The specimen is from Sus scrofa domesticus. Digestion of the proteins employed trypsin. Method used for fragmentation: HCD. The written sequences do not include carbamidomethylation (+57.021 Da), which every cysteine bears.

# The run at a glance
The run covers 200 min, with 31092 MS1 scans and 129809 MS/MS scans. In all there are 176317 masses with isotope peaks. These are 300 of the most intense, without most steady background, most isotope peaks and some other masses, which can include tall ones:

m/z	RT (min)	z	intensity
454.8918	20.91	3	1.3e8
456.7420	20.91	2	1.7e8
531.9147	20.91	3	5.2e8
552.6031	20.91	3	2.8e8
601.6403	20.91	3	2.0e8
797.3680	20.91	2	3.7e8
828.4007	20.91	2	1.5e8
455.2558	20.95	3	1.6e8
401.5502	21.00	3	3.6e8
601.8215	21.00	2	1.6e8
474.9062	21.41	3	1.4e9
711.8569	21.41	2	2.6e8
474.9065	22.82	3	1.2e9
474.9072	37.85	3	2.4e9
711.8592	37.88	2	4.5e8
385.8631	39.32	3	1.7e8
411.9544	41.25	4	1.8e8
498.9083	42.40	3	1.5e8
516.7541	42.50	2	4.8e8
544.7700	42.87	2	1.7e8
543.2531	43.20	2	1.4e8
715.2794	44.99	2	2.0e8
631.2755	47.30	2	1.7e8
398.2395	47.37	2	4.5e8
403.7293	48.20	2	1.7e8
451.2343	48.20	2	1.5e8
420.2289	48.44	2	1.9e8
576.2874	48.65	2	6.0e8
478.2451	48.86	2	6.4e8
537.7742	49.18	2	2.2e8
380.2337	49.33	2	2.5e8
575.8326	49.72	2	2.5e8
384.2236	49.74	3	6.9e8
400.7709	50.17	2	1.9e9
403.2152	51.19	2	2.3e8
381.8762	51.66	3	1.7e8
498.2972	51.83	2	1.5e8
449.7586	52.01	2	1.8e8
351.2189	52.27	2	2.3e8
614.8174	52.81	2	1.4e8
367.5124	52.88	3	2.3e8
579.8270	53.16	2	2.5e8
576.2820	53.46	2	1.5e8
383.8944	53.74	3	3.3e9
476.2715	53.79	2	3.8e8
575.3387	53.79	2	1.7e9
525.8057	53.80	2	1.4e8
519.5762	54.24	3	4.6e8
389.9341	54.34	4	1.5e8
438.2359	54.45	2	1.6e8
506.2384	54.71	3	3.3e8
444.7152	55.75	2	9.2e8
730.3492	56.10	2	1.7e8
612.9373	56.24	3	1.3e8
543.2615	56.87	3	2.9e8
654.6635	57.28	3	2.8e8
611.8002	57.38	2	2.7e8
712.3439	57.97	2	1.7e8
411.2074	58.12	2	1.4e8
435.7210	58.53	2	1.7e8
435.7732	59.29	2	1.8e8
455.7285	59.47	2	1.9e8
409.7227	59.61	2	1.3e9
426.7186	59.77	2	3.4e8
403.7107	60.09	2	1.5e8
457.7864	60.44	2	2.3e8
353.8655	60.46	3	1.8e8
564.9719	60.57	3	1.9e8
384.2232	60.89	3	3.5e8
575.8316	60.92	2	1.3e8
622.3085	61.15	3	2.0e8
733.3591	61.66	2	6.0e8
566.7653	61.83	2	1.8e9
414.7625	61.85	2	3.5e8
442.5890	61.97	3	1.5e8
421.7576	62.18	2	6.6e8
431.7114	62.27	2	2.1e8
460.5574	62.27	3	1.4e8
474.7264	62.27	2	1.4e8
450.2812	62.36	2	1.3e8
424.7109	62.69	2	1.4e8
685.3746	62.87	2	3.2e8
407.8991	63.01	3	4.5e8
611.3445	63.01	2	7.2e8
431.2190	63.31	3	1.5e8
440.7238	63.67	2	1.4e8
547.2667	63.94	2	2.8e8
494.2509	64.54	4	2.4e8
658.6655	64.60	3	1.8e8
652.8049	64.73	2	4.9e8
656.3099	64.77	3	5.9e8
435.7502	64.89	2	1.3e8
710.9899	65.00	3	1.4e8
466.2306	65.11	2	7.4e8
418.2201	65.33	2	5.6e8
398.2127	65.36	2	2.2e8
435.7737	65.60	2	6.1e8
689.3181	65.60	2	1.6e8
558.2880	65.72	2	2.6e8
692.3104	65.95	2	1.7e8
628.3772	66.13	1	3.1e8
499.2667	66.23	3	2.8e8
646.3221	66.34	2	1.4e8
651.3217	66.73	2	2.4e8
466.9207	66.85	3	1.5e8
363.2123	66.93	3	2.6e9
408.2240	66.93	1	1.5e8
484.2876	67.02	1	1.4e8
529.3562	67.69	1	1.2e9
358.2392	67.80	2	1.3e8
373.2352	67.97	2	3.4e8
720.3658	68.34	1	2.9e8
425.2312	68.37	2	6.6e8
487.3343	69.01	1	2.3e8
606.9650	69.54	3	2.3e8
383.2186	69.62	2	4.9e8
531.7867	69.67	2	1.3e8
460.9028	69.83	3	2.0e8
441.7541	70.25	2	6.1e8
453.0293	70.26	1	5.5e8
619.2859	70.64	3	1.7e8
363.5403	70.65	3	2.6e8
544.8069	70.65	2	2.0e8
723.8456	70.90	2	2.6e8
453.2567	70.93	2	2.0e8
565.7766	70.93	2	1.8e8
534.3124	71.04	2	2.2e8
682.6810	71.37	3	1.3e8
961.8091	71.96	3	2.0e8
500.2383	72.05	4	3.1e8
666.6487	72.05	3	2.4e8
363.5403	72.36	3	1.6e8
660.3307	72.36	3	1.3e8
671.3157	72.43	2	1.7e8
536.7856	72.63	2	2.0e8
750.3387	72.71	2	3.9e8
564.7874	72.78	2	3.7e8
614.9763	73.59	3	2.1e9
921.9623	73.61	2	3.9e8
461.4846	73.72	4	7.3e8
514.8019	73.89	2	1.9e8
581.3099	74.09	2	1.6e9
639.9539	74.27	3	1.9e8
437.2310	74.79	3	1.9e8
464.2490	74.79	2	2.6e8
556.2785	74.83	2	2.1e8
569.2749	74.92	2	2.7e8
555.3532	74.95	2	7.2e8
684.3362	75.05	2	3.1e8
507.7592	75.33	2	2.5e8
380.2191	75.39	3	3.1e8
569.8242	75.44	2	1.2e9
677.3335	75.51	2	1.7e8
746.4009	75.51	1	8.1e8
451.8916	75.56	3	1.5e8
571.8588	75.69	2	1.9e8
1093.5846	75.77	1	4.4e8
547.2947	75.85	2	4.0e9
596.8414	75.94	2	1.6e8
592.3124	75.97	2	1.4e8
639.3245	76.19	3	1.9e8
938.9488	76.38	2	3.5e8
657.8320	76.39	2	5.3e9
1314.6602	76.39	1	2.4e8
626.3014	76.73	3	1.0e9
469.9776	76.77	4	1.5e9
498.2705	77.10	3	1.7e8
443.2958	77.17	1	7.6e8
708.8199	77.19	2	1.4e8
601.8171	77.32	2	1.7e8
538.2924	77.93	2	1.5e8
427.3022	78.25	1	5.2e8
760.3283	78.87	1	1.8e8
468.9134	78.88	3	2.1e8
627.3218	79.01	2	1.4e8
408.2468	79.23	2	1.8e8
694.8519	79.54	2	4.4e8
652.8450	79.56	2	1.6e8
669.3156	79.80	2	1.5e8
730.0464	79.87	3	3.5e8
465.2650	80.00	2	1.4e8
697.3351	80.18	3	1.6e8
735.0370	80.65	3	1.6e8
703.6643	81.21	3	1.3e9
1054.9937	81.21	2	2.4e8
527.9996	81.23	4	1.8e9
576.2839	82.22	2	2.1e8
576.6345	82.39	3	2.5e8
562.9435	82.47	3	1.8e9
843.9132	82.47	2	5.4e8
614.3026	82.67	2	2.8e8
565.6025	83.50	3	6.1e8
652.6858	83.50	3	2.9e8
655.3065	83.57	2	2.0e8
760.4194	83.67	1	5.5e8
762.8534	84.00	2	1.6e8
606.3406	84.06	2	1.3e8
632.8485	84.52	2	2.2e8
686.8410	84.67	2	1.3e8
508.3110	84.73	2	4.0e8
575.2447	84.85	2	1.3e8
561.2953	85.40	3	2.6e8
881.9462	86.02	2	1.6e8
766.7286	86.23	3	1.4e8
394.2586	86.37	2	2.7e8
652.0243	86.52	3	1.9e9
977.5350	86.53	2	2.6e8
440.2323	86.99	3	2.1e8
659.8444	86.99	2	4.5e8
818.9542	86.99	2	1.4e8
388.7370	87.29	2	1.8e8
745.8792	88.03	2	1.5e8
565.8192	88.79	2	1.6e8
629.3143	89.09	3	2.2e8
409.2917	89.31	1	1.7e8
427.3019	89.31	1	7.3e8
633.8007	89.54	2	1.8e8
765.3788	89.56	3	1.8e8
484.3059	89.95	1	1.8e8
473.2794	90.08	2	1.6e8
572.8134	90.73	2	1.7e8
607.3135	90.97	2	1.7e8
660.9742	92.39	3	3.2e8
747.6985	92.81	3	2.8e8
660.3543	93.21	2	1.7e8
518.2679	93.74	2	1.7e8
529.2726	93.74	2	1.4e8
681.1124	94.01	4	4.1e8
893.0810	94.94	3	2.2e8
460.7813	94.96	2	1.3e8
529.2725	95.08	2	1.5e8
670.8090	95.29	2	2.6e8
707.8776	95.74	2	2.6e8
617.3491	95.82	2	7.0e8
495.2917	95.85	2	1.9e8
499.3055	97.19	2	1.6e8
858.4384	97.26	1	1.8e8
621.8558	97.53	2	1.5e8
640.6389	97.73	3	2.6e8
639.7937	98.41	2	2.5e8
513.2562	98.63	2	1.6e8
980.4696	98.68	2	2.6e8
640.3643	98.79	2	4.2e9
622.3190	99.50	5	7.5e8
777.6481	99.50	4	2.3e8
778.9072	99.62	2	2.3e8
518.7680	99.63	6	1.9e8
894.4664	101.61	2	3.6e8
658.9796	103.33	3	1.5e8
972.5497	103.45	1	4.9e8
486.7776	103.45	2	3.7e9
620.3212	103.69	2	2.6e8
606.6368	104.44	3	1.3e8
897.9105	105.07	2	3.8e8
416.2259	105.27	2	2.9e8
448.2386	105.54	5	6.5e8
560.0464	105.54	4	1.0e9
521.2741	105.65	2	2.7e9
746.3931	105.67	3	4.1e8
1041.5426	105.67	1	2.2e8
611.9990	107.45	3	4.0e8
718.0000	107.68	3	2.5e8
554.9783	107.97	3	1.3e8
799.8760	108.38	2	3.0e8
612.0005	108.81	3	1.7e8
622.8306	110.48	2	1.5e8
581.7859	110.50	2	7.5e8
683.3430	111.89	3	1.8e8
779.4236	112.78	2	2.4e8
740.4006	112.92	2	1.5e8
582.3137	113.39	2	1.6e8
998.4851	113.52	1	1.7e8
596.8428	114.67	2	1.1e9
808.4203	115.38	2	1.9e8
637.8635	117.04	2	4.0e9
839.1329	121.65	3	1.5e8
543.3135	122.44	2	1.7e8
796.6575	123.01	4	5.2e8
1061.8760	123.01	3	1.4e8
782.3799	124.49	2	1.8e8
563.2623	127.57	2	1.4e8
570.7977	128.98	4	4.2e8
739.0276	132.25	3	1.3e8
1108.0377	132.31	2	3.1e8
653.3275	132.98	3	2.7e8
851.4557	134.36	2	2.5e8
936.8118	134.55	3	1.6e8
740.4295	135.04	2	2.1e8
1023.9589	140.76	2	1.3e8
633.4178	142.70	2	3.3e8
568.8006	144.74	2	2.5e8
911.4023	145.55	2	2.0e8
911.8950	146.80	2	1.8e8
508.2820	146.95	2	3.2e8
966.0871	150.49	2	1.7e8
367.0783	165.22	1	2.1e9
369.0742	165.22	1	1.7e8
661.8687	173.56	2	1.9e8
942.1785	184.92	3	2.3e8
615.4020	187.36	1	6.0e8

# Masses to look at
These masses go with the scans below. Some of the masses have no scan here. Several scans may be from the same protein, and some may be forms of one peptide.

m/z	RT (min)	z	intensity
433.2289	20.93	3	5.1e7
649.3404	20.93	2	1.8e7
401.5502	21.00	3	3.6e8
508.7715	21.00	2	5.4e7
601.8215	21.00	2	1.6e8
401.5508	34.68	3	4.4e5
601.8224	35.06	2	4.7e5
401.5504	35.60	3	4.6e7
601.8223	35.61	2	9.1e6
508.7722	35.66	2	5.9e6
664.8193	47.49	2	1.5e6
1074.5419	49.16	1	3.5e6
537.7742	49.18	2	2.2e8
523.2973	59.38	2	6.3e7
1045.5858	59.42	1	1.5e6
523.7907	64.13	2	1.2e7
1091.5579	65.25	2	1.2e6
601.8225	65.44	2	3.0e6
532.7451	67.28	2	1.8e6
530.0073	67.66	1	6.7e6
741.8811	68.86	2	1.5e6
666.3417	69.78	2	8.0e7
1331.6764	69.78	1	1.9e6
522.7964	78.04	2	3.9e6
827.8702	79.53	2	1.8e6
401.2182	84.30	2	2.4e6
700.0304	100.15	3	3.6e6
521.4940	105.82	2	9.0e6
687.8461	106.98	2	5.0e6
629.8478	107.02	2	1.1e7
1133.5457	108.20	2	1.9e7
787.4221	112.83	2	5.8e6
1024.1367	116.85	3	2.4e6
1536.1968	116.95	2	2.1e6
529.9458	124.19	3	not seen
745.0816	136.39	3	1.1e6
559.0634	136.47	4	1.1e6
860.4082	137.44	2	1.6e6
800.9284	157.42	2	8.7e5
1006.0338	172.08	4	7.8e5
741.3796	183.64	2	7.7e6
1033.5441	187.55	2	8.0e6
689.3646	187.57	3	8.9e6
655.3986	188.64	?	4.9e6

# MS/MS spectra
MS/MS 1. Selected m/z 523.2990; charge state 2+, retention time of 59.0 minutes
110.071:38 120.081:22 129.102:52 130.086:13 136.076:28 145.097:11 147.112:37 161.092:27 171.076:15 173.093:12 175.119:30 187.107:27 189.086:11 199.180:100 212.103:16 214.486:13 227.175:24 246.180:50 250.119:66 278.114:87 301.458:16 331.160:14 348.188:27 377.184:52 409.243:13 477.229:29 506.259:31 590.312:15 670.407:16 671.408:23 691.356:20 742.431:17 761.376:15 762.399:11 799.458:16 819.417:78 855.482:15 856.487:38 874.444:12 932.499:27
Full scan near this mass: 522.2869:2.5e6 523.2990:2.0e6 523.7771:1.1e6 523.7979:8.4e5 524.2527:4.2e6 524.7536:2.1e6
Leading candidate: ILGATIENSK, probability 0.99
Protein: Keratin, type I cytoskeletal 19 (A0A480NN13) (or a close relative)
Ion assignments:
- a2, 199.180
- y8, 819.417
- y1-H2O, 129.102
- y1, 147.112
- y4, 477.229
- y3, 348.188
- y9, 932.499
- b2, 227.175
- y6, 691.356
- y5, 590.312
- y3-NH3, 331.160
- y1-NH3, 130.086
- y7, 762.399

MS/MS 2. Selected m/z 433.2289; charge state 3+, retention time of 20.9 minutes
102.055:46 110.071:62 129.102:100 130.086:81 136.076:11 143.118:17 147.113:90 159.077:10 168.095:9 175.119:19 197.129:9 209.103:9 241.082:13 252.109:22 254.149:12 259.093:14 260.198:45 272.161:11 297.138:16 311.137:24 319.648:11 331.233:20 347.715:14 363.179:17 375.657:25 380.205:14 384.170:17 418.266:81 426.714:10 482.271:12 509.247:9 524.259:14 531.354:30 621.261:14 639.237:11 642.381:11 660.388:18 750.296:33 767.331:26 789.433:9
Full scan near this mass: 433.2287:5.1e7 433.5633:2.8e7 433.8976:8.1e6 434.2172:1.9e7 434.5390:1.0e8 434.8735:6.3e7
Leading candidate: KNHEEEISALK, probability 0.99
Protein: Keratin, type I cytoskeletal 19 (A0A480NN13) (or a close relative)
Ion assignments:
- y1-H2O, 129.102
- y1, 147.113
- y1-NH3, 130.086
- y4, 418.266
- Imm-H, 110.071
- Imm-E, 102.055
- y2, 260.198
- b6-NH3, 750.296
- y5, 531.354
- b6, 767.331
- b6-NH3^2+, 375.657
- b5-NH3^2+, 311.137
- int NH, 252.109
- y3, 331.233
- y6, 660.388
- b3-NH3, 363.179
- b6^2+, 384.170
- int EE, 259.093
- b5-NH3, 621.261
- b3, 380.205
- int EE-H2O, 241.082
- int ISA-H2O, 254.149
- int ISA, 272.161
- b5^2+, 319.648
- y6-H2O, 642.381
- int SA, 159.077
- y7, 789.433
- b4, 509.247

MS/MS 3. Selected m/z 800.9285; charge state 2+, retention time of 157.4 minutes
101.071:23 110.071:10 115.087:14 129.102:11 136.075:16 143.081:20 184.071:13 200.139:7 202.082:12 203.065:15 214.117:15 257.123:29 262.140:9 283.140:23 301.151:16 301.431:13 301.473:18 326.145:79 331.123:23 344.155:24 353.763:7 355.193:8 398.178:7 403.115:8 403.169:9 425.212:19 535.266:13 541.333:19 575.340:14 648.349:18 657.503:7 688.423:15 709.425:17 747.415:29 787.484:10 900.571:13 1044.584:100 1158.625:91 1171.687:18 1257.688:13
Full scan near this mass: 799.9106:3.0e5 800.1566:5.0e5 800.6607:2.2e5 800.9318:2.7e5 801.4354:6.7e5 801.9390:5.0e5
Leading candidate: [Carbamyl]-VNSVNPTVVLTAMGR, probability 0.90
Protein: Carbonyl reductase [NADPH] 2 (CBR2, Q29529)
Ion assignments:
- y10, 1044.584
- y11, 1158.625
- b3-H2O, 326.145
- y7, 747.415
- b2, 257.123
- b3, 344.155
- int NSV-H2O, 283.140
- b1, 143.081
- b4-H2O, 425.212
- y6, 648.349
- int NSV, 301.151
- int VN, 214.117
- a1, 115.087
- y5, 535.266
- int NS-H2O, 184.071
- y12, 1257.688
- int NS, 202.082

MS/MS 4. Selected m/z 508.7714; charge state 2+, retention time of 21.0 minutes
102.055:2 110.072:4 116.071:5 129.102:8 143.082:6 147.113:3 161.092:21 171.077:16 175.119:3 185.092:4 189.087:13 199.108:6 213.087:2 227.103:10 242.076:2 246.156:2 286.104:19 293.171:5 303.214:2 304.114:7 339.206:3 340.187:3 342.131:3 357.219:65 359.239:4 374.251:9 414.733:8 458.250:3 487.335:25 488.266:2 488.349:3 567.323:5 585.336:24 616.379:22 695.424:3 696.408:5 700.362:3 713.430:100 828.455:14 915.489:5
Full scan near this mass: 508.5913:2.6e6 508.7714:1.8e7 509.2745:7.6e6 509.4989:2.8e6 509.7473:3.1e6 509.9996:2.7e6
Leading candidate: TSDPELARK, probability 0.99
Protein: Carbonyl reductase [NADPH] 2 (CBR2, Q29529)
Ion assignments:
- y6, 713.430
- y6^2+, 357.219
- y4, 487.335
- y5, 616.379
- a2, 161.092
- b3-H2O, 286.104
- b2-H2O, 171.077
- y7, 828.455
- b2, 189.087
- int PE, 227.103
- y3, 374.251
- y7^2+, 414.733
- y1-H2O, 129.102
- b3, 304.114
- int PE-CO, 199.108
- int PELAR, 567.323
- y6-NH3, 696.408
- y8, 915.489
- int DP-CO, 185.092
- y1, 147.113
- int DPE, 342.131
- y6-H2O, 695.424
- int PEL, 340.187
- y8^2+, 458.250
- int DP, 213.087
- y2, 303.214
- Imm-E, 102.055

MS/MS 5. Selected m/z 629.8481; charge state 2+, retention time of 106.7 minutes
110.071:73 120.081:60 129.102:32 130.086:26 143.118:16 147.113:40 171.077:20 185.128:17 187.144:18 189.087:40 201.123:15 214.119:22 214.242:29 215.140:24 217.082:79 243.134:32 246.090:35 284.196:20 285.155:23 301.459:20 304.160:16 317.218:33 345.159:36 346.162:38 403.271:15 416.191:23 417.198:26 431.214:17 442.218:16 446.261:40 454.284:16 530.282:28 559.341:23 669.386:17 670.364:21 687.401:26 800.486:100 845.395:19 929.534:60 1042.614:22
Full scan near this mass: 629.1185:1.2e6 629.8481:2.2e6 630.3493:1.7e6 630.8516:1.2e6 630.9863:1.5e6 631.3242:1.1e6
Leading candidate: TDLELQIEGLK, probability 0.99
Protein: Keratin, type I cytoskeletal 19 (A0A480NN13) (or a close relative)
Ion assignments:
- y7, 800.486
- b2, 217.082
- y8, 929.534
- a2, 189.087
- y1, 147.113
- y4, 446.261
- y3, 317.218
- y1-H2O, 129.102
- int LE, 243.134
- y6, 687.401
- y1-NH3, 130.086
- int LE-CO, 215.140
- y5, 559.341
- y9, 1042.614
- y6-H2O, 669.386

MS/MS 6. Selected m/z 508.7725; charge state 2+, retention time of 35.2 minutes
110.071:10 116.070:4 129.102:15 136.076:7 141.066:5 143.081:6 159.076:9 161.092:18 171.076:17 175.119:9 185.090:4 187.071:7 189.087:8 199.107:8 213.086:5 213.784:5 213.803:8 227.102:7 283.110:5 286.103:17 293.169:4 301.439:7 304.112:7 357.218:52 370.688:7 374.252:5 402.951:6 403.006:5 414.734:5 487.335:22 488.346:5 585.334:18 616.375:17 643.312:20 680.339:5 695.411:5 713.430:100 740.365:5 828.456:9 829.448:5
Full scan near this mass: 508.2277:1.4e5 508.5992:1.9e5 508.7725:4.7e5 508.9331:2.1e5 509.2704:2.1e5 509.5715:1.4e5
The same precursor as scan 4, but 14 min later. Recurring here: that scan's b3, y3, y4, y5, y6, y6^2+, y7 and y7^2+.
Leading candidate: TSDPELARK, probability 0.99
Protein: Carbonyl reductase [NADPH] 2 (CBR2, Q29529)
Ion assignments:
- y6, 713.430
- y6^2+, 357.218
- y4, 487.335
- a2, 161.092
- y5, 616.375
- b3-H2O, 286.103
- b2-H2O, 171.076
- y1-H2O, 129.102
- y7, 828.456
- b2, 189.087
- int PE-CO, 199.107
- int PE, 227.102
- b3, 304.112
- int DP, 213.086
- y6-H2O, 695.411
- y7^2+, 414.734
- y3, 374.252
- int DP-CO, 185.090

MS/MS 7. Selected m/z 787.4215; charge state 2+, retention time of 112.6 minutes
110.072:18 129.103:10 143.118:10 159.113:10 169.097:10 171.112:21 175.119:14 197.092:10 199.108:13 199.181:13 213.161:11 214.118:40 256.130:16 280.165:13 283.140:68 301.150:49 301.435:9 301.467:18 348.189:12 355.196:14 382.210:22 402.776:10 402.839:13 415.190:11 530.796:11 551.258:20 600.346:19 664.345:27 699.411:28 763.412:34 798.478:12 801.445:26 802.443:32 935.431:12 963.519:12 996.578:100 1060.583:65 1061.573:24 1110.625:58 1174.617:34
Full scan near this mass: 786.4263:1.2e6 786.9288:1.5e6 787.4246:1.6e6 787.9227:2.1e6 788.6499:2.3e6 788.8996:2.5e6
Leading candidate: VNSVNPTVVLTAM[Oxidation]GR, probability 0.99
Protein: Carbonyl reductase [NADPH] 2 (CBR2, Q29529)
Ion assignments:
- y10-CH4SO, 996.578
- b3-H2O, 283.140
- y10, 1060.583
- y11-CH4SO, 1110.625
- b3, 301.150
- b2, 214.118
- y11, 1174.617
- y7, 763.412
- y7-CH4SO, 699.411
- y6, 664.345
- y7^2+, 382.210
- int PT-CO, 171.112
- y5, 551.258
- y6-CH4SO, 600.346
- y1, 175.119
- int PT, 199.108
- y8-CH4SO, 798.478
- y9, 963.519
- int VL, 213.161
- int NSVN, 415.190
- y10^2+, 530.796
- b2-NH3, 197.092

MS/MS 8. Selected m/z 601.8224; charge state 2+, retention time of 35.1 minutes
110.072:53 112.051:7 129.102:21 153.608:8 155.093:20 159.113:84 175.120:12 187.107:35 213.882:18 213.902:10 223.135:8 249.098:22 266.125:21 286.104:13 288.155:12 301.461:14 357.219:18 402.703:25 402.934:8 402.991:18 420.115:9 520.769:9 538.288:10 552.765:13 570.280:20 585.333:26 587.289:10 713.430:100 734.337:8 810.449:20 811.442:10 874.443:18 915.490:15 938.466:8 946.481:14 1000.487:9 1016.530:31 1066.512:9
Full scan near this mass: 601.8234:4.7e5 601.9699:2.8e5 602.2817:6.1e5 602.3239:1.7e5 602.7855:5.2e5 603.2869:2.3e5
Against scan 4, the neutral mass is about 186.10 Da heavier. The peaks in common include scan 4's y6, y6^2+ and y8.
Leading candidate: SVTSDPELARK, probability 0.90
Protein: Carbonyl reductase [NADPH] 2 (CBR2, Q29529)
Ion assignments:
- y6, 713.430
- a2, 159.113
- b2, 187.107
- y9, 1016.530
- y1-H2O, 129.102
- y7-H2O, 810.449
- y6^2+, 357.219
- y8, 915.490
- b3, 288.155

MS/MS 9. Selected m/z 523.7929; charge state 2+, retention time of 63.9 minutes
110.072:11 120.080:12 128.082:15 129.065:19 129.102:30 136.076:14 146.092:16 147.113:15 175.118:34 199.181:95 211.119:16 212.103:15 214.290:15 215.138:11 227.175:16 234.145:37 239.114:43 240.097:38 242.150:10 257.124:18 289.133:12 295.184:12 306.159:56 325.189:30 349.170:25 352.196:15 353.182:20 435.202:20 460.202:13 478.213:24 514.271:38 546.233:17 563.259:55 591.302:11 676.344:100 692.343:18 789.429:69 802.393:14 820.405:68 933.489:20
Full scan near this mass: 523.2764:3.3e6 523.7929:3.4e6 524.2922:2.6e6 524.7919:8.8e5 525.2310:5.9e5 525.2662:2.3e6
Against scan 1, this peptide measures about 0.99 Da heavier. Recurring here: that scan's b2 and y1. Moved by the same mass: scan 1's y3 to 349.170, y4 to 478.213, y5 to 591.302, y6 to 692.343, y8 to 820.405.
Leading candidate: ILGATIEN[Deamidated]SK, probability 0.99
Protein: Keratin, type I cytoskeletal 19 (A0A480NN13) (or a close relative)
Ion assignments:
- a2, 199.181
- y8, 820.405
- y2, 234.145
- y1-H2O, 129.102
- y3, 349.170
- y4, 478.213
- y9, 933.489
- y6, 692.343
- b2, 227.175
- y1, 147.113
- y8-H2O, 802.393
- y4-H2O, 460.202
- y5, 591.302
- int LGA, 242.150

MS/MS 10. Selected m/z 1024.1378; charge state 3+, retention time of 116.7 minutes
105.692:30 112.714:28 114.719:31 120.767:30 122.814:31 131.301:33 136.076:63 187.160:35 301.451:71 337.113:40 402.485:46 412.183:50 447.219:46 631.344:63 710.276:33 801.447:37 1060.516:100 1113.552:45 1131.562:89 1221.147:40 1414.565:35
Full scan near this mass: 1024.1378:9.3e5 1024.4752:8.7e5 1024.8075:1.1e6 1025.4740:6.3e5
Leading candidate: FVSSSSSGGYGGGYGGGYAGALAGSDGLLAGNEK, probability 0.60
Protein: a variant or close relative of Keratin, type I cytoskeletal 19 (A0A480NN13), if the peptide is right
Ion assignments:
- y11, 1060.516
- y12, 1131.562
- Imm-Y, 136.076
- y6, 631.344
- y4, 447.219
- y12-H2O, 1113.552
- y8, 801.447

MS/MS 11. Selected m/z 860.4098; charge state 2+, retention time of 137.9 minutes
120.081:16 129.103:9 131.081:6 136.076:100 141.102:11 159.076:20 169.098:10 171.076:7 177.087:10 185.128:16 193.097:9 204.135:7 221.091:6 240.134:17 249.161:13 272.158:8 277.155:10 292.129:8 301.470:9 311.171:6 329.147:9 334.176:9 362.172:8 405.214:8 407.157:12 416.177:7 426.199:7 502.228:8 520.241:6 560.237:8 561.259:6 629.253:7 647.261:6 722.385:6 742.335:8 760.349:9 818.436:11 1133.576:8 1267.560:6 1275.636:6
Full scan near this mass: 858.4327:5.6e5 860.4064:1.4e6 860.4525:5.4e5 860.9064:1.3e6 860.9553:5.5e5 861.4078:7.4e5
Leading candidate: SASTSGSSIFVDAGYLAS, probability 0.60
Protein: Carbonyl reductase [NADPH] 2 (CBR2, Q29529), if the peptide is right
Ion assignments:
- Imm-Y, 136.076
- b2, 159.076
- int LA, 185.128
- Imm-F, 120.081
- int YL-CO, 249.161
- int DAGY, 407.157
- y2, 177.087
- int YL, 277.155
- int GYL, 334.176
- int GY-CO, 193.097
- b4-H2O, 329.147
- b9-H2O, 760.349
- int AGY, 292.129
- int FVD, 362.172
- b7-H2O, 560.237
- y3-H2O, 272.158
- int AGYL, 405.214
- b5-H2O, 416.177
- a2, 131.081
- int GY, 221.091
- b14, 1267.560
- b8-H2O, 647.261

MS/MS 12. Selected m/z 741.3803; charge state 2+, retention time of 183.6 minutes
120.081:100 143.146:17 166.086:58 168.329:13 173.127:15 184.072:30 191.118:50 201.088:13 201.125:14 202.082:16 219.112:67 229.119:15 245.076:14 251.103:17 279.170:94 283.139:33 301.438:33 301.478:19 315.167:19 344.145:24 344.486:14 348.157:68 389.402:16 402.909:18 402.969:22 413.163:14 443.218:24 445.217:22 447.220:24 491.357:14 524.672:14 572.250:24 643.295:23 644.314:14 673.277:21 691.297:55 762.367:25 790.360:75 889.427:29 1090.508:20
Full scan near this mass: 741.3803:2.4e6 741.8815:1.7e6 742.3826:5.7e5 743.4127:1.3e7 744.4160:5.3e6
Leading candidate: FAEVEDVVNSILF, probability 0.99
Protein: Carbonyl reductase [NADPH] 2 (CBR2, Q29529)
Ion assignments:
- Imm-F, 120.081
- y2, 279.170
- b7, 790.360
- b3, 348.157
- b2, 219.112
- y1, 166.086
- b6, 691.297
- a2, 191.118
- int NS-H2O, 184.072
- b8, 889.427
- a7, 762.367
- b4, 447.220
- int VED, 344.145
- b6-H2O, 673.277
- b10, 1090.508
- int NSI, 315.167
- int NS, 202.082
- int SI-CO, 173.127
- int EV, 229.119
- int ED, 245.076
- int SI, 201.125
- int AE, 201.088

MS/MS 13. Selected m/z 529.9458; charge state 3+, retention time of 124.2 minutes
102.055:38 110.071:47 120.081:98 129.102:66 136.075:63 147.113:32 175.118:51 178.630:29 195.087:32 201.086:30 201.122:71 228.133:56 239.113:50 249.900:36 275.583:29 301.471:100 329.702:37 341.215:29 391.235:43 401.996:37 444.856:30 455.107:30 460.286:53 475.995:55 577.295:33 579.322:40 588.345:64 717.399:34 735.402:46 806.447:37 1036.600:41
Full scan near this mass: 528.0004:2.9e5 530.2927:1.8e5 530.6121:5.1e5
Leading candidate: no peptide assigned

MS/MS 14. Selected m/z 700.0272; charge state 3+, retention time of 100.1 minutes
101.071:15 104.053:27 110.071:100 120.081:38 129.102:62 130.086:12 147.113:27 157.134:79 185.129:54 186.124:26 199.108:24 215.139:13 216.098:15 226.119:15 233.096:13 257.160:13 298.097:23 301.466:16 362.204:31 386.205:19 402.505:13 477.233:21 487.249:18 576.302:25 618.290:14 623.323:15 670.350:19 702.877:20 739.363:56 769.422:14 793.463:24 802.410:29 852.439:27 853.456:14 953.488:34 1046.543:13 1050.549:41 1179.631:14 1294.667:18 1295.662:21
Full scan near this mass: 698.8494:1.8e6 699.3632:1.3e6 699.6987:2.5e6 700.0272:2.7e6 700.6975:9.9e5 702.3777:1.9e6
Leading candidate: ALMTAGKEPFPTIYVDSQK selected as M+2, probability 0.99
Protein: Asparagine--tRNA ligase, cytoplasmic (NARS1, A0A4X1U3D2)
Ion assignments:
- a2, 157.134
- y1-H2O, 129.102
- y6, 739.363
- b2, 185.129
- y9, 1050.549
- Imm-F, 120.081
- y8, 953.488
- y3, 362.204
- b8, 802.410
- Imm-M, 104.053
- y1, 147.113
- y7, 852.439
- int GK, 186.124
- y5, 576.302
- int PT, 199.108
- y4, 477.233
- y11 isotope, 1295.662
- b13-H2O^2+, 670.350
- int AGKE, 386.205
- y11, 1294.667
- int SQ, 216.098
- Imm-Q, 101.071
- int TI, 215.139
- int MT, 233.096
- b10, 1046.543
- y2-H2O, 257.160
- y1-NH3, 130.086

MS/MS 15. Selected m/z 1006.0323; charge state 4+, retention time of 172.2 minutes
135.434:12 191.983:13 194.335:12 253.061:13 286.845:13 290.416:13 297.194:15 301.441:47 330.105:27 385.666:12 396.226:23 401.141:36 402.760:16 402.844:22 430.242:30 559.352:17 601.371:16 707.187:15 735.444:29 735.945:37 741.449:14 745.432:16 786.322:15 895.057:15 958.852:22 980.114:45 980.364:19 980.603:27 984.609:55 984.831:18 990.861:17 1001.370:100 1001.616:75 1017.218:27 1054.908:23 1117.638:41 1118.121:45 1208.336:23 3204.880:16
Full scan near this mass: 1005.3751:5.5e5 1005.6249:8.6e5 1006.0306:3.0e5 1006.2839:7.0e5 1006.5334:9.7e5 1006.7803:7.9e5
Leading candidate: unidentified

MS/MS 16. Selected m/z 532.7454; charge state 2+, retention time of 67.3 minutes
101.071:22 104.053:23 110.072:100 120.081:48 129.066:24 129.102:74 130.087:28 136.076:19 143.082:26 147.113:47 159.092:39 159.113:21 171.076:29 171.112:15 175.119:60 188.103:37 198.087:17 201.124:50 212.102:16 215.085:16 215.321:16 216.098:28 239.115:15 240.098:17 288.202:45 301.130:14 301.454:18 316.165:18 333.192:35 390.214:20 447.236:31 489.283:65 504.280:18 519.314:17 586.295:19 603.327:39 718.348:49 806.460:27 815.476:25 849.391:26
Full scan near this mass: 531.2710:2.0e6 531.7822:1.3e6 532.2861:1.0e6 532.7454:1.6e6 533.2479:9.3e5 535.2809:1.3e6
Leading candidate: NTMDGVNWK, probability 0.99
Protein: Ia antigen-associated invariant chain (CD74, A0A8D1JTR5)
Ion assignments:
- y1-H2O, 129.102
- y6, 718.348
- y1, 147.113
- Imm-W, 159.092
- y5, 603.327
- a2, 188.103
- y2, 333.192
- y3, 447.236
- y1-NH3, 130.087
- b2, 216.098
- y7, 849.391
- Imm-M, 104.053
- y5-NH3, 586.295
- y2-NH3, 316.165
- b2-H2O, 198.087

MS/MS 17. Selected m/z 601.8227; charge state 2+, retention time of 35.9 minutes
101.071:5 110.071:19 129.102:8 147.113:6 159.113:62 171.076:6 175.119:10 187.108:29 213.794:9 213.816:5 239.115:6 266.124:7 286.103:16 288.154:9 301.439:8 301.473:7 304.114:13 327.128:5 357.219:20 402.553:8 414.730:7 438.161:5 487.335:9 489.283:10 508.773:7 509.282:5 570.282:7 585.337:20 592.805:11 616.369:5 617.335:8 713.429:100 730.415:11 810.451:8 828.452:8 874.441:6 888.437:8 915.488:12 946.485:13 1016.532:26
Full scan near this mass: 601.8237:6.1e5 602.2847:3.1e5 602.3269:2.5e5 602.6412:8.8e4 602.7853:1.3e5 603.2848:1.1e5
The same precursor as scan 8. Shared peaks include that scan's b2, b3, y6, y6^2+, y8 and y9.
Leading candidate: SVTSDPELARK, probability 0.99
Protein: Carbonyl reductase [NADPH] 2 (CBR2, Q29529)
Ion assignments:
- y6, 713.429
- a2, 159.113
- b2, 187.108
- y9, 1016.532
- y6^2+, 357.219
- int TSD-H2O, 286.103
- int TSD, 304.114
- y8, 915.488
- b3, 288.154
- y4, 487.335
- y7, 828.452
- y7-H2O, 810.451
- y1-H2O, 129.102
- y7^2+, 414.730
- y9^2+, 508.773
- y1, 147.113
- y5, 616.369

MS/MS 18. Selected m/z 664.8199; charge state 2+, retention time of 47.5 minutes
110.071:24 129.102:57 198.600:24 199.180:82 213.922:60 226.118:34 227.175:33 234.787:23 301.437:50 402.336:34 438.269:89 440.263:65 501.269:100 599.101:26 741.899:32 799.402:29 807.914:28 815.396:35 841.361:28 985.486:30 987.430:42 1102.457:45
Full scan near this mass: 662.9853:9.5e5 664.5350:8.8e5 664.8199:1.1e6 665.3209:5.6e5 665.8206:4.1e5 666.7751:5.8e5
Leading candidate: LLDENENPQEK, probability 0.90
Protein: Phosphoprotein membrane anchor with glycosphingolipid microdomains 1 (A0A4X1UCH3)
Ion assignments:
- y4, 501.269
- a2, 199.180
- y1-H2O, 129.102
- y9, 1102.457
- y8, 987.430
- b2, 227.175
- y7-NH3, 841.361

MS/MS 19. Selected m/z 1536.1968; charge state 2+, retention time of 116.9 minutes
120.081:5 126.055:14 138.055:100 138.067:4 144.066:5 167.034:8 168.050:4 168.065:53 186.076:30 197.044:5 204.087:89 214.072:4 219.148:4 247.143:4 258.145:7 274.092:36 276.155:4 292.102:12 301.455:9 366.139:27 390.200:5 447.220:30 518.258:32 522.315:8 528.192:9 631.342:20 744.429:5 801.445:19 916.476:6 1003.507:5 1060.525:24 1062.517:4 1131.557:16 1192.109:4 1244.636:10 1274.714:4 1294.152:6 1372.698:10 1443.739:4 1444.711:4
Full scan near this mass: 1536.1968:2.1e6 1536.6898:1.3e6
Leading candidate: FVSSSSSGGYGGGYGGGYAGALAGSDGLLAGNEK selected as M+1, probability 0.90
Protein: a variant or close relative of Keratin, type I cytoskeletal 19 (A0A480NN13)
Ion assignments:
- y5, 518.258
- y4, 447.220
- y11, 1060.525
- y6, 631.342
- y8, 801.445
- y12, 1131.557
- y13, 1244.636
- y15, 1372.698
- y2-H2O, 258.145
- y9, 916.476
- y10, 1003.507
- y3, 390.200
- y7, 744.429
- Imm-F, 120.081
- y16, 1443.739
- b2, 247.143
- y2, 276.155
- a2, 219.148

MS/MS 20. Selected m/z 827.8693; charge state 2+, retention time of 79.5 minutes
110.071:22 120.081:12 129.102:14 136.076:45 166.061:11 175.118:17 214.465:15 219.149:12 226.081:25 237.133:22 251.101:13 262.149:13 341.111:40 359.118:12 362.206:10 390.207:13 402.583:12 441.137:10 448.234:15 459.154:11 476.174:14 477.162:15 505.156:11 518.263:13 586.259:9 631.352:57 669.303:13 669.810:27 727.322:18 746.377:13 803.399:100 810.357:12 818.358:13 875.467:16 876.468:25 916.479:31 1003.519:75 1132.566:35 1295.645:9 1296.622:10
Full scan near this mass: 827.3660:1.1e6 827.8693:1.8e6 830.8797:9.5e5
Leading candidate: ENDYESIGDLQQSR selected as M+1, probability 0.99
Protein: Phosphoprotein membrane anchor with glycosphingolipid microdomains 1 (A0A4X1UCH3)
Ion assignments:
- y7, 803.399
- y9, 1003.519
- y5, 631.352
- Imm-Y, 136.076
- b3-H2O, 341.111
- y10, 1132.566
- y8, 916.479
- b2-H2O, 226.081
- y1, 175.118
- prec-H2O^2+, 818.358
- y6, 746.377
- y2, 262.149
- y4, 518.263
- y3, 390.207
- b3, 359.118
- b4-NH3, 505.156

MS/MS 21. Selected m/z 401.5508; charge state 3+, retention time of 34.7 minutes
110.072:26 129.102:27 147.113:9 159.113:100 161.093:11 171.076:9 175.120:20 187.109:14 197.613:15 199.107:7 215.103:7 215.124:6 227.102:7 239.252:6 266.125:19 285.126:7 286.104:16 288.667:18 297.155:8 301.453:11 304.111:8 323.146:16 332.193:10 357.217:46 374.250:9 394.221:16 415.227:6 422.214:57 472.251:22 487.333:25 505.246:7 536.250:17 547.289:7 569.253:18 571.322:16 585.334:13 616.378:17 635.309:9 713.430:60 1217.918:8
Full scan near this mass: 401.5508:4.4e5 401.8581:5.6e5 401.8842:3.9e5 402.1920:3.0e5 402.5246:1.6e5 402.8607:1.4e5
The same neutral mass as scan 17, at another charge. Recurring here: scan 17's b2, y1, y4, y5, y6 and y6^2+.
Leading candidate: SVTSDPELARK, probability 0.99
Protein: Carbonyl reductase [NADPH] 2 (CBR2, Q29529)
Ion assignments:
- a2, 159.113
- y6, 713.430
- y6^2+, 357.217
- y1-H2O, 129.102
- y4, 487.333
- b6-H2O, 569.253
- y5, 616.378
- int TSD-H2O, 286.104
- b2, 187.109
- y3, 374.250
- y1, 147.113
- int TSD, 304.111
- int PE-CO, 199.107
- int PE, 227.102

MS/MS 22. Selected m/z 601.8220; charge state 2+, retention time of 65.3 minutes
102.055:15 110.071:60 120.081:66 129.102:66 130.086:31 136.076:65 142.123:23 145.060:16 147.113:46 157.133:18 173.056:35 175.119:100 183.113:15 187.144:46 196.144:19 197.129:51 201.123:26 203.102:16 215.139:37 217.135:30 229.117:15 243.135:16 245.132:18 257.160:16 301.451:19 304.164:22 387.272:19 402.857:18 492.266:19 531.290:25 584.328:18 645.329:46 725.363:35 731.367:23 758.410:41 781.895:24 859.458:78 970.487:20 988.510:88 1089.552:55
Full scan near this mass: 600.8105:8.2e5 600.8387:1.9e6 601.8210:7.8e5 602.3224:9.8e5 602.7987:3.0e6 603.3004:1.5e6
Leading candidate: ITETLNNIER, probability 0.99
Protein: Thyroid hormone receptor interactor 10 (TRIP10, A0A8D1V388)
Ion assignments:
- y1, 175.119
- y8, 988.510
- y7, 859.458
- y9, 1089.552
- b2-H2O, 197.129
- y5, 645.329
- a2, 187.144
- y6, 758.410
- b2, 215.139
- y4, 531.290
- y2, 304.164
- y8-H2O, 970.487
- int IE, 243.135
- Imm-E, 102.055

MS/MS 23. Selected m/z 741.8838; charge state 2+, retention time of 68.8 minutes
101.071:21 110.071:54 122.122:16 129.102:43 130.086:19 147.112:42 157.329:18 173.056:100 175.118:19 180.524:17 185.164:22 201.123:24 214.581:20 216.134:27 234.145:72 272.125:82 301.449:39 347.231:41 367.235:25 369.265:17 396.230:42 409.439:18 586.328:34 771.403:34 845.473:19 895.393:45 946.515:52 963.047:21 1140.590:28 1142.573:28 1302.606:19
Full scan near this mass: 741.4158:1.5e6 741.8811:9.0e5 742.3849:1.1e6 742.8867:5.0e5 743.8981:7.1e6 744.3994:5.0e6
Leading candidate: [Carbamyl]-EVAGHTEQLQISK, probability 0.90
Protein: Keratin, type I cytoskeletal 19 (A0A480NN13) (or a close relative)
Ion assignments:
- b1, 173.056
- b2, 272.125
- y2, 234.145
- Imm-H, 110.071
- y8, 946.515
- b8, 895.393
- y1-H2O, 129.102
- y1, 147.112
- y3, 347.231
- y10, 1140.590
- y2-H2O, 216.134
- int IS, 201.123
- Imm-Q, 101.071
- y1-NH3, 130.086
- y7, 845.473

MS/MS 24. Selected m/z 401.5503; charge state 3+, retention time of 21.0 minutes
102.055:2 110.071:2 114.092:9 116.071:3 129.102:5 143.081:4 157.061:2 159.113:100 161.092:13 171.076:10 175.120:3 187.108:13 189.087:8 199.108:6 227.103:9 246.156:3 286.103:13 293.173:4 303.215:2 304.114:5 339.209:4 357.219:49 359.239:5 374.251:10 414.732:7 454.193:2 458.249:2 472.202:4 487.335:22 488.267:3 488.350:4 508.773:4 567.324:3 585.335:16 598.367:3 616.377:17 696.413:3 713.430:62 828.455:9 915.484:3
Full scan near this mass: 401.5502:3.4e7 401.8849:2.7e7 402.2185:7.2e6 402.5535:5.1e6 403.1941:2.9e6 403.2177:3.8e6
The same neutral mass as scan 8, in a different charge state, but 14 min earlier. Shared peaks include scan 8's b2, y6, y6^2+ and y8.
Leading candidate: SVTSDPELARK, probability 0.99
Protein: Carbonyl reductase [NADPH] 2 (CBR2, Q29529)
Ion assignments:
- a2, 159.113
- y6, 713.430
- y6^2+, 357.219
- y4, 487.335
- y5, 616.377
- b2, 187.108
- int TSD-H2O, 286.103
- int TS-CO, 161.092
- y3, 374.251
- int TS-H2O, 171.076
- y7, 828.455
- int PE, 227.103
- int TS, 189.087
- y7^2+, 414.732
- int PE-CO, 199.108
- int TSD, 304.114
- y1-H2O, 129.102
- y9^2+, 508.773
- b5-H2O, 472.202
- y8, 915.484
- y5-H2O, 598.367
- int PELAR, 567.324
- y8^2+, 458.249
- Imm-E, 102.055
- y2, 303.215

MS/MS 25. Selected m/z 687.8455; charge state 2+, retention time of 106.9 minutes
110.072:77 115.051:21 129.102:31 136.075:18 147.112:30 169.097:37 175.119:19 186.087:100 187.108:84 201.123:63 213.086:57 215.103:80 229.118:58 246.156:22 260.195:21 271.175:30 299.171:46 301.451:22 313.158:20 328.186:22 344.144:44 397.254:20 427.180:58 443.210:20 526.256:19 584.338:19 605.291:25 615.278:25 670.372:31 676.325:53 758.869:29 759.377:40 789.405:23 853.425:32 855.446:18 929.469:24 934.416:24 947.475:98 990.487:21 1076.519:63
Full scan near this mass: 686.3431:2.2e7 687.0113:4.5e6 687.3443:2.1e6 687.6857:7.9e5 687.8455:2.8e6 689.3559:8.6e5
Leading candidate: [Carbamyl]-AALEGTLAETEAR, probability 0.85
Protein: Keratin, type I cytoskeletal 19 (A0A480NN13) (or a close relative)
Ion assignments:
- b2, 186.087
- y9, 947.475
- y10, 1076.519
- y6, 676.325
- b3, 299.171
- a3, 271.175
- y5, 605.291
- y9-H2O, 929.469
- y7, 789.405
- y2, 246.156
- b1, 115.051
- y1, 175.119

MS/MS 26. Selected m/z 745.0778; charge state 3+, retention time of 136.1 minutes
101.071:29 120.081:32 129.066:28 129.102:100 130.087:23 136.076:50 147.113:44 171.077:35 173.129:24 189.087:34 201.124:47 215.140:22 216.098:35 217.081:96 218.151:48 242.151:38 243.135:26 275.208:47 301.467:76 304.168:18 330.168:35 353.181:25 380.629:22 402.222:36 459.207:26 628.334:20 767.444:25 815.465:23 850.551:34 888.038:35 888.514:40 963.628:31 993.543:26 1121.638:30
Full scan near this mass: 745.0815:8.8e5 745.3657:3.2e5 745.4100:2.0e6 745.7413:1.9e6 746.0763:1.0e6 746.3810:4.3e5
Leading candidate: TDLELQIEGLKEELAYLKK, probability 0.90
Protein: Keratin, type I cytoskeletal 19 (A0A480NN13) (or a close relative)
Ion assignments:
- y1-H2O, 129.102
- b2, 217.081
- Imm-Y, 136.076
- y2, 275.208
- y1, 147.113
- b3, 330.168
- a2, 189.087
- y9, 1121.638
- Imm-Q, 101.071
- b4, 459.207
- y8, 993.543
- y13^2+, 767.444
- y1-NH3, 130.087

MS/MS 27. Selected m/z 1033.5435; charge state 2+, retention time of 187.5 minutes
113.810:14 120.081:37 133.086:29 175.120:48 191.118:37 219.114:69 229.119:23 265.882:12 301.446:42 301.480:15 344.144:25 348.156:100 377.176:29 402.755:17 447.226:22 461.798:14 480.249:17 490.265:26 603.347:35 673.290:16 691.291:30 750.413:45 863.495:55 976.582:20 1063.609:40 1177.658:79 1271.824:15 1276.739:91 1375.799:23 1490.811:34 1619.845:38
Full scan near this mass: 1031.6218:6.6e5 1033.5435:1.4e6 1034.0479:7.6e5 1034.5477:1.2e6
Against scan 12, this peptide measures about 584.33 Da heavier. The peaks in common include that scan's b2, b3, b4 and b6. Moved by the same mass: scan 12's y1 to 750.413 (y6 here), y2 to 863.495 (y7 here).
Leading candidate: FAEVEDVVNSILFLLSDR, probability 0.99
Protein: Carbonyl reductase [NADPH] 2 (CBR2, Q29529)
Ion assignments:
- b3, 348.156
- y11, 1276.739
- y10, 1177.658
- b2, 219.114
- y7, 863.495
- y1, 175.120
- y6, 750.413
- y9, 1063.609
- y14, 1619.845
- Imm-F, 120.081
- a2, 191.118
- y5, 603.347
- y13, 1490.811
- b6, 691.291
- y3, 377.176
- y4, 490.265
- int VED, 344.144
- int EV, 229.119
- y12, 1375.799
- b4, 447.226
- y8, 976.582
- b6-H2O, 673.290

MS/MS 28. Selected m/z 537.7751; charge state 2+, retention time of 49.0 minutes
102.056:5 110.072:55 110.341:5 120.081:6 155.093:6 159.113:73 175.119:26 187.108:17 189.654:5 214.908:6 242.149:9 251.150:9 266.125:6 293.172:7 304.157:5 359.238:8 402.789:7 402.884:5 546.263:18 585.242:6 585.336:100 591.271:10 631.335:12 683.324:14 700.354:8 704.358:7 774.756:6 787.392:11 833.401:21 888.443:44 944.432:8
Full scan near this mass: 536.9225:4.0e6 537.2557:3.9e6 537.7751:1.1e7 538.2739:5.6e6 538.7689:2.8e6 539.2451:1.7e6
Relative to scan 24, the neutral mass is about 128.09 Da lighter. The peaks in common include scan 24's b2. Moved by the same mass, divided by the ion's charge: that scan's y2 to 175.119 (y1 here), y4 to 359.238 (y3 here), y6 to 585.336 (y5 here), y6^2+ to 293.172 (y5^2+ here), y8 to 787.392 (y7 here).
Leading candidate: SVTSDPELAR, probability 0.99
Protein: Carbonyl reductase [NADPH] 2 (CBR2, Q29529)
Ion assignments:
- y5, 585.336
- a2, 159.113
- y8, 888.443
- y1, 175.119
- b2, 187.108
- y7, 787.392
- y3, 359.238
- y5^2+, 293.172
- Imm-E, 102.056

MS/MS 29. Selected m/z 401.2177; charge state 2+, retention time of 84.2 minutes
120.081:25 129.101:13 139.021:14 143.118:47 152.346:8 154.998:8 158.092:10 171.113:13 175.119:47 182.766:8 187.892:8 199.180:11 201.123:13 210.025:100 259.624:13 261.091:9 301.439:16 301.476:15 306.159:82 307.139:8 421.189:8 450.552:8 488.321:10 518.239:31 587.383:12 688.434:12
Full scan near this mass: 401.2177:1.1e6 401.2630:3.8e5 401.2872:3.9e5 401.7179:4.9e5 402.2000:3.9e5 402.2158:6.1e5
Leading candidate: GLLPDMR, probability 0.80; alternatively GLLPMDR, probability 0.05
The fragments do not clearly separate these candidates.
Protein: Ribonuclease T2 (RNASET2, Q7M329), if the peptide is right
Ion assignments for the leading candidate:
- y2, 306.159
- y1, 175.119
- a2, 143.118
- y4, 518.239
- b2, 171.113
- y4^2+, 259.624
- y1-NH3, 158.092
- y3, 421.189

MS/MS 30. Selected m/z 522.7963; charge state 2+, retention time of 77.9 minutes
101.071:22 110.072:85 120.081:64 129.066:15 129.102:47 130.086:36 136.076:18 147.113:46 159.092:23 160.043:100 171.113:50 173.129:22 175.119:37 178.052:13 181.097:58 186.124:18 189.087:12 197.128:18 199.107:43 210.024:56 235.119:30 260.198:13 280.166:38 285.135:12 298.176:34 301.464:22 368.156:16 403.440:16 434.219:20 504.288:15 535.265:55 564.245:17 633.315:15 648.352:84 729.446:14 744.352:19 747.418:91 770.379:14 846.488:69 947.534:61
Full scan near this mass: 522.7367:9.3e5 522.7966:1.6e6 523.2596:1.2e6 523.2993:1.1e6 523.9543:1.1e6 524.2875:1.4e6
Relative to scan 3, this peptide measures about 556.26 Da lighter. Recurring here: that scan's y5, y6 and y7.
Leading candidate: PTVVLTAMGR, probability 0.99
Protein: Carbonyl reductase [NADPH] 2 (CBR2, Q29529)
Ion assignments:
- y7, 747.418
- y6, 648.352
- y8, 846.488
- y9, 947.534
- b2-H2O, 181.097
- y5, 535.265
- a2, 171.113
- b2, 199.107
- b3-H2O, 280.166
- y1, 175.119
- b3, 298.176
- y4, 434.219

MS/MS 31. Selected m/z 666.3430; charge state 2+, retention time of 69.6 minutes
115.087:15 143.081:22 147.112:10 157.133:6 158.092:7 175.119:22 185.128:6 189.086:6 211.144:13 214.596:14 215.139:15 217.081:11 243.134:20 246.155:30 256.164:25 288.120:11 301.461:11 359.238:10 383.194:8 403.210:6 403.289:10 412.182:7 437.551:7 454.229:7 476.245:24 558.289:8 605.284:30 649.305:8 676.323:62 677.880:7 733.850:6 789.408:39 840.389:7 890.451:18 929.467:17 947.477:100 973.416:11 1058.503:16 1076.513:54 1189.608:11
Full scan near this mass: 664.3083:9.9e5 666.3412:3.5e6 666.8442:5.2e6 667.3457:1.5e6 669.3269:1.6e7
Relative to scan 25, the neutral mass is about 43.01 Da lighter. Shared peaks include scan 25's y1, y2, y5, y6, y7, y9 and y10. Shifted by that mass: scan 25's b2 to 143.081, b3 to 256.164.
Leading candidate: AALEGTLAETEAR, probability 0.99
Protein: Keratin, type I cytoskeletal 19 (A0A480NN13) (or a close relative)
Ion assignments:
- y9, 947.477
- y6, 676.323
- y10, 1076.513
- y7, 789.408
- y2, 246.155
- y5, 605.284
- b3, 256.164
- y4, 476.245
- y1, 175.119
- b2, 143.081
- int LE, 243.134
- y8, 890.451
- y9-H2O, 929.467
- y10-H2O, 1058.503
- a2, 115.087
- int TL, 215.139
- y11, 1189.608
- int EGT, 288.120
- y1-NH3, 158.092
- int AL, 185.128
- int AL-CO, 157.133

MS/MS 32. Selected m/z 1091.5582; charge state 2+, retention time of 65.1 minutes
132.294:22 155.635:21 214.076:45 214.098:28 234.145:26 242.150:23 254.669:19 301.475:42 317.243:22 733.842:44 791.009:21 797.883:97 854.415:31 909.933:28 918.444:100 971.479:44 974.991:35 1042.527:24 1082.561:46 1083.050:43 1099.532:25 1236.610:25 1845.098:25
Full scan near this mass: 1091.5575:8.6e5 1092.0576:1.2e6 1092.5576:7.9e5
Leading candidate: TEELNREVAGHTEQLQISK, probability 0.99
Protein: Keratin, type I cytoskeletal 19 (A0A480NN13) (or a close relative)
Ion assignments:
- b16^2+, 918.444
- b14^2+, 797.883
- prec-H2O^2+, 1082.561
- b13^2+, 733.842
- b8, 971.479
- prec-NH3^2+, 1083.050
- b17^2+, 974.991
- b15^2+, 854.415
- b16-NH3^2+, 909.933
- y2, 234.145
- b10, 1099.532
- b11, 1236.610
- b9, 1042.527
- int QL, 242.150

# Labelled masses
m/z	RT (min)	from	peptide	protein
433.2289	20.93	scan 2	KNHEEEISALK	Keratin, type I cytoskeletal 19 (A0A480NN13) (or a close relative)
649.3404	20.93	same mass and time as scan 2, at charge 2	KNHEEEISALK	Keratin, type I cytoskeletal 19 (A0A480NN13) (or a close relative)
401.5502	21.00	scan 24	SVTSDPELARK	CBR2
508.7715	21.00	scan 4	TSDPELARK	CBR2
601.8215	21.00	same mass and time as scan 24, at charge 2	SVTSDPELARK	CBR2
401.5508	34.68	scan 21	SVTSDPELARK	CBR2
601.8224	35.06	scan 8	SVTSDPELARK	CBR2
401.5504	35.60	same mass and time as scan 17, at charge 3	SVTSDPELARK	CBR2
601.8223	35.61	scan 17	SVTSDPELARK	CBR2
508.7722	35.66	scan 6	TSDPELARK	CBR2
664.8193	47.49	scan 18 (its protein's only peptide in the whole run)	LLDENENPQEK	Phosphoprotein membrane anchor with glycosphingolipid microdomains 1 (A0A4X1UCH3) (rests on one peptide)
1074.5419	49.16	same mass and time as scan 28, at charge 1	SVTSDPELAR	CBR2
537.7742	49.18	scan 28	SVTSDPELAR	CBR2
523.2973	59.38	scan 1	ILGATIENSK	Keratin, type I cytoskeletal 19 (A0A480NN13) (or a close relative)
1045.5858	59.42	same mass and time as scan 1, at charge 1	ILGATIENSK	Keratin, type I cytoskeletal 19 (A0A480NN13) (or a close relative)
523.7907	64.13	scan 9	ILGATIEN[Deamidated]SK	Keratin, type I cytoskeletal 19 (A0A480NN13) (or a close relative)
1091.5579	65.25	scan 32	TEELNREVAGHTEQLQISK	Keratin, type I cytoskeletal 19 (A0A480NN13) (or a close relative)
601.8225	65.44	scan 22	ITETLNNIER	TRIP10
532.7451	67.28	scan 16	NTMDGVNWK	CD74
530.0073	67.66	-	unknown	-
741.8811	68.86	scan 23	[Carbamyl]-EVAGHTEQLQISK	Keratin, type I cytoskeletal 19 (A0A480NN13) (or a close relative)
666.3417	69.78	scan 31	AALEGTLAETEAR	Keratin, type I cytoskeletal 19 (A0A480NN13) (or a close relative)
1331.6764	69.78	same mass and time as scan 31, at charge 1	AALEGTLAETEAR	Keratin, type I cytoskeletal 19 (A0A480NN13) (or a close relative)
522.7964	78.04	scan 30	PTVVLTAMGR	CBR2
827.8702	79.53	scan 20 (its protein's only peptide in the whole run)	ENDYESIGDLQQSR selected as M+1	Phosphoprotein membrane anchor with glycosphingolipid microdomains 1 (A0A4X1UCH3) (rests on one peptide)
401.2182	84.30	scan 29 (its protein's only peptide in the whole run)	GLLPDMR (uncertain)	RNASET2, if the peptide is right (rests on one peptide)
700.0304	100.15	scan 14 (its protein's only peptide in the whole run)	ALMTAGKEPFPTIYVDSQK selected as M+2	NARS1 (rests on one peptide)
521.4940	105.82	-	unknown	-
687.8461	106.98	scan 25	[Carbamyl]-AALEGTLAETEAR	Keratin, type I cytoskeletal 19 (A0A480NN13) (or a close relative)
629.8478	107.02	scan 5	TDLELQIEGLK	Keratin, type I cytoskeletal 19 (A0A480NN13) (or a close relative)
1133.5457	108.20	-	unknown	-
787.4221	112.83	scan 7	VNSVNPTVVLTAM[Oxidation]GR	CBR2
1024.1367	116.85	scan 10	FVSSSSSGGYGGGYGGGYAGALAGSDGLLAGNEK (uncertain)	a variant or close relative of Keratin, type I cytoskeletal 19 (A0A480NN13), if the peptide is right
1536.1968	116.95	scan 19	FVSSSSSGGYGGGYGGGYAGALAGSDGLLAGNEK selected as M+1	a variant or close relative of Keratin, type I cytoskeletal 19 (A0A480NN13)
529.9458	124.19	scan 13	unknown	-
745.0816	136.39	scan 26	TDLELQIEGLKEELAYLKK	Keratin, type I cytoskeletal 19 (A0A480NN13) (or a close relative)
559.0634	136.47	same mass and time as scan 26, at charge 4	TDLELQIEGLKEELAYLKK	Keratin, type I cytoskeletal 19 (A0A480NN13) (or a close relative)
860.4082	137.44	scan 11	SASTSGSSIFVDAGYLAS (uncertain)	CBR2, if the peptide is right
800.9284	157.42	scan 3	[Carbamyl]-VNSVNPTVVLTAMGR	CBR2
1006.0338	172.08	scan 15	unknown	-
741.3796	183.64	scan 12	FAEVEDVVNSILF	CBR2
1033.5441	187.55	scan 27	FAEVEDVVNSILFLLSDR	CBR2
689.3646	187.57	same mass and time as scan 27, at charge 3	FAEVEDVVNSILFLLSDR	CBR2
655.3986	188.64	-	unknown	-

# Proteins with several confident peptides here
- Scans 1, 2, 5, 9, 19, 23, 25, 26, 31 and 32: 8 peptides of Keratin, type I cytoskeletal 19 (A0A480NN13) or of its close relatives. Scan 10 may belong here too.
- Scans 3, 4, 6, 7, 8, 12, 17, 21, 24, 27, 28 and 30: 7 peptides of Carbonyl reductase [NADPH] 2 (CBR2, Q29529). These scans cover residues 174-199 and 209-226 of its 244 residues. Scan 11 may belong here too.
- Scans 18 and 20: 2 peptides of Phosphoprotein membrane anchor with glycosphingolipid microdomains 1 (A0A4X1UCH3). These scans cover residues 264-274 and 417-430 of its 435 residues.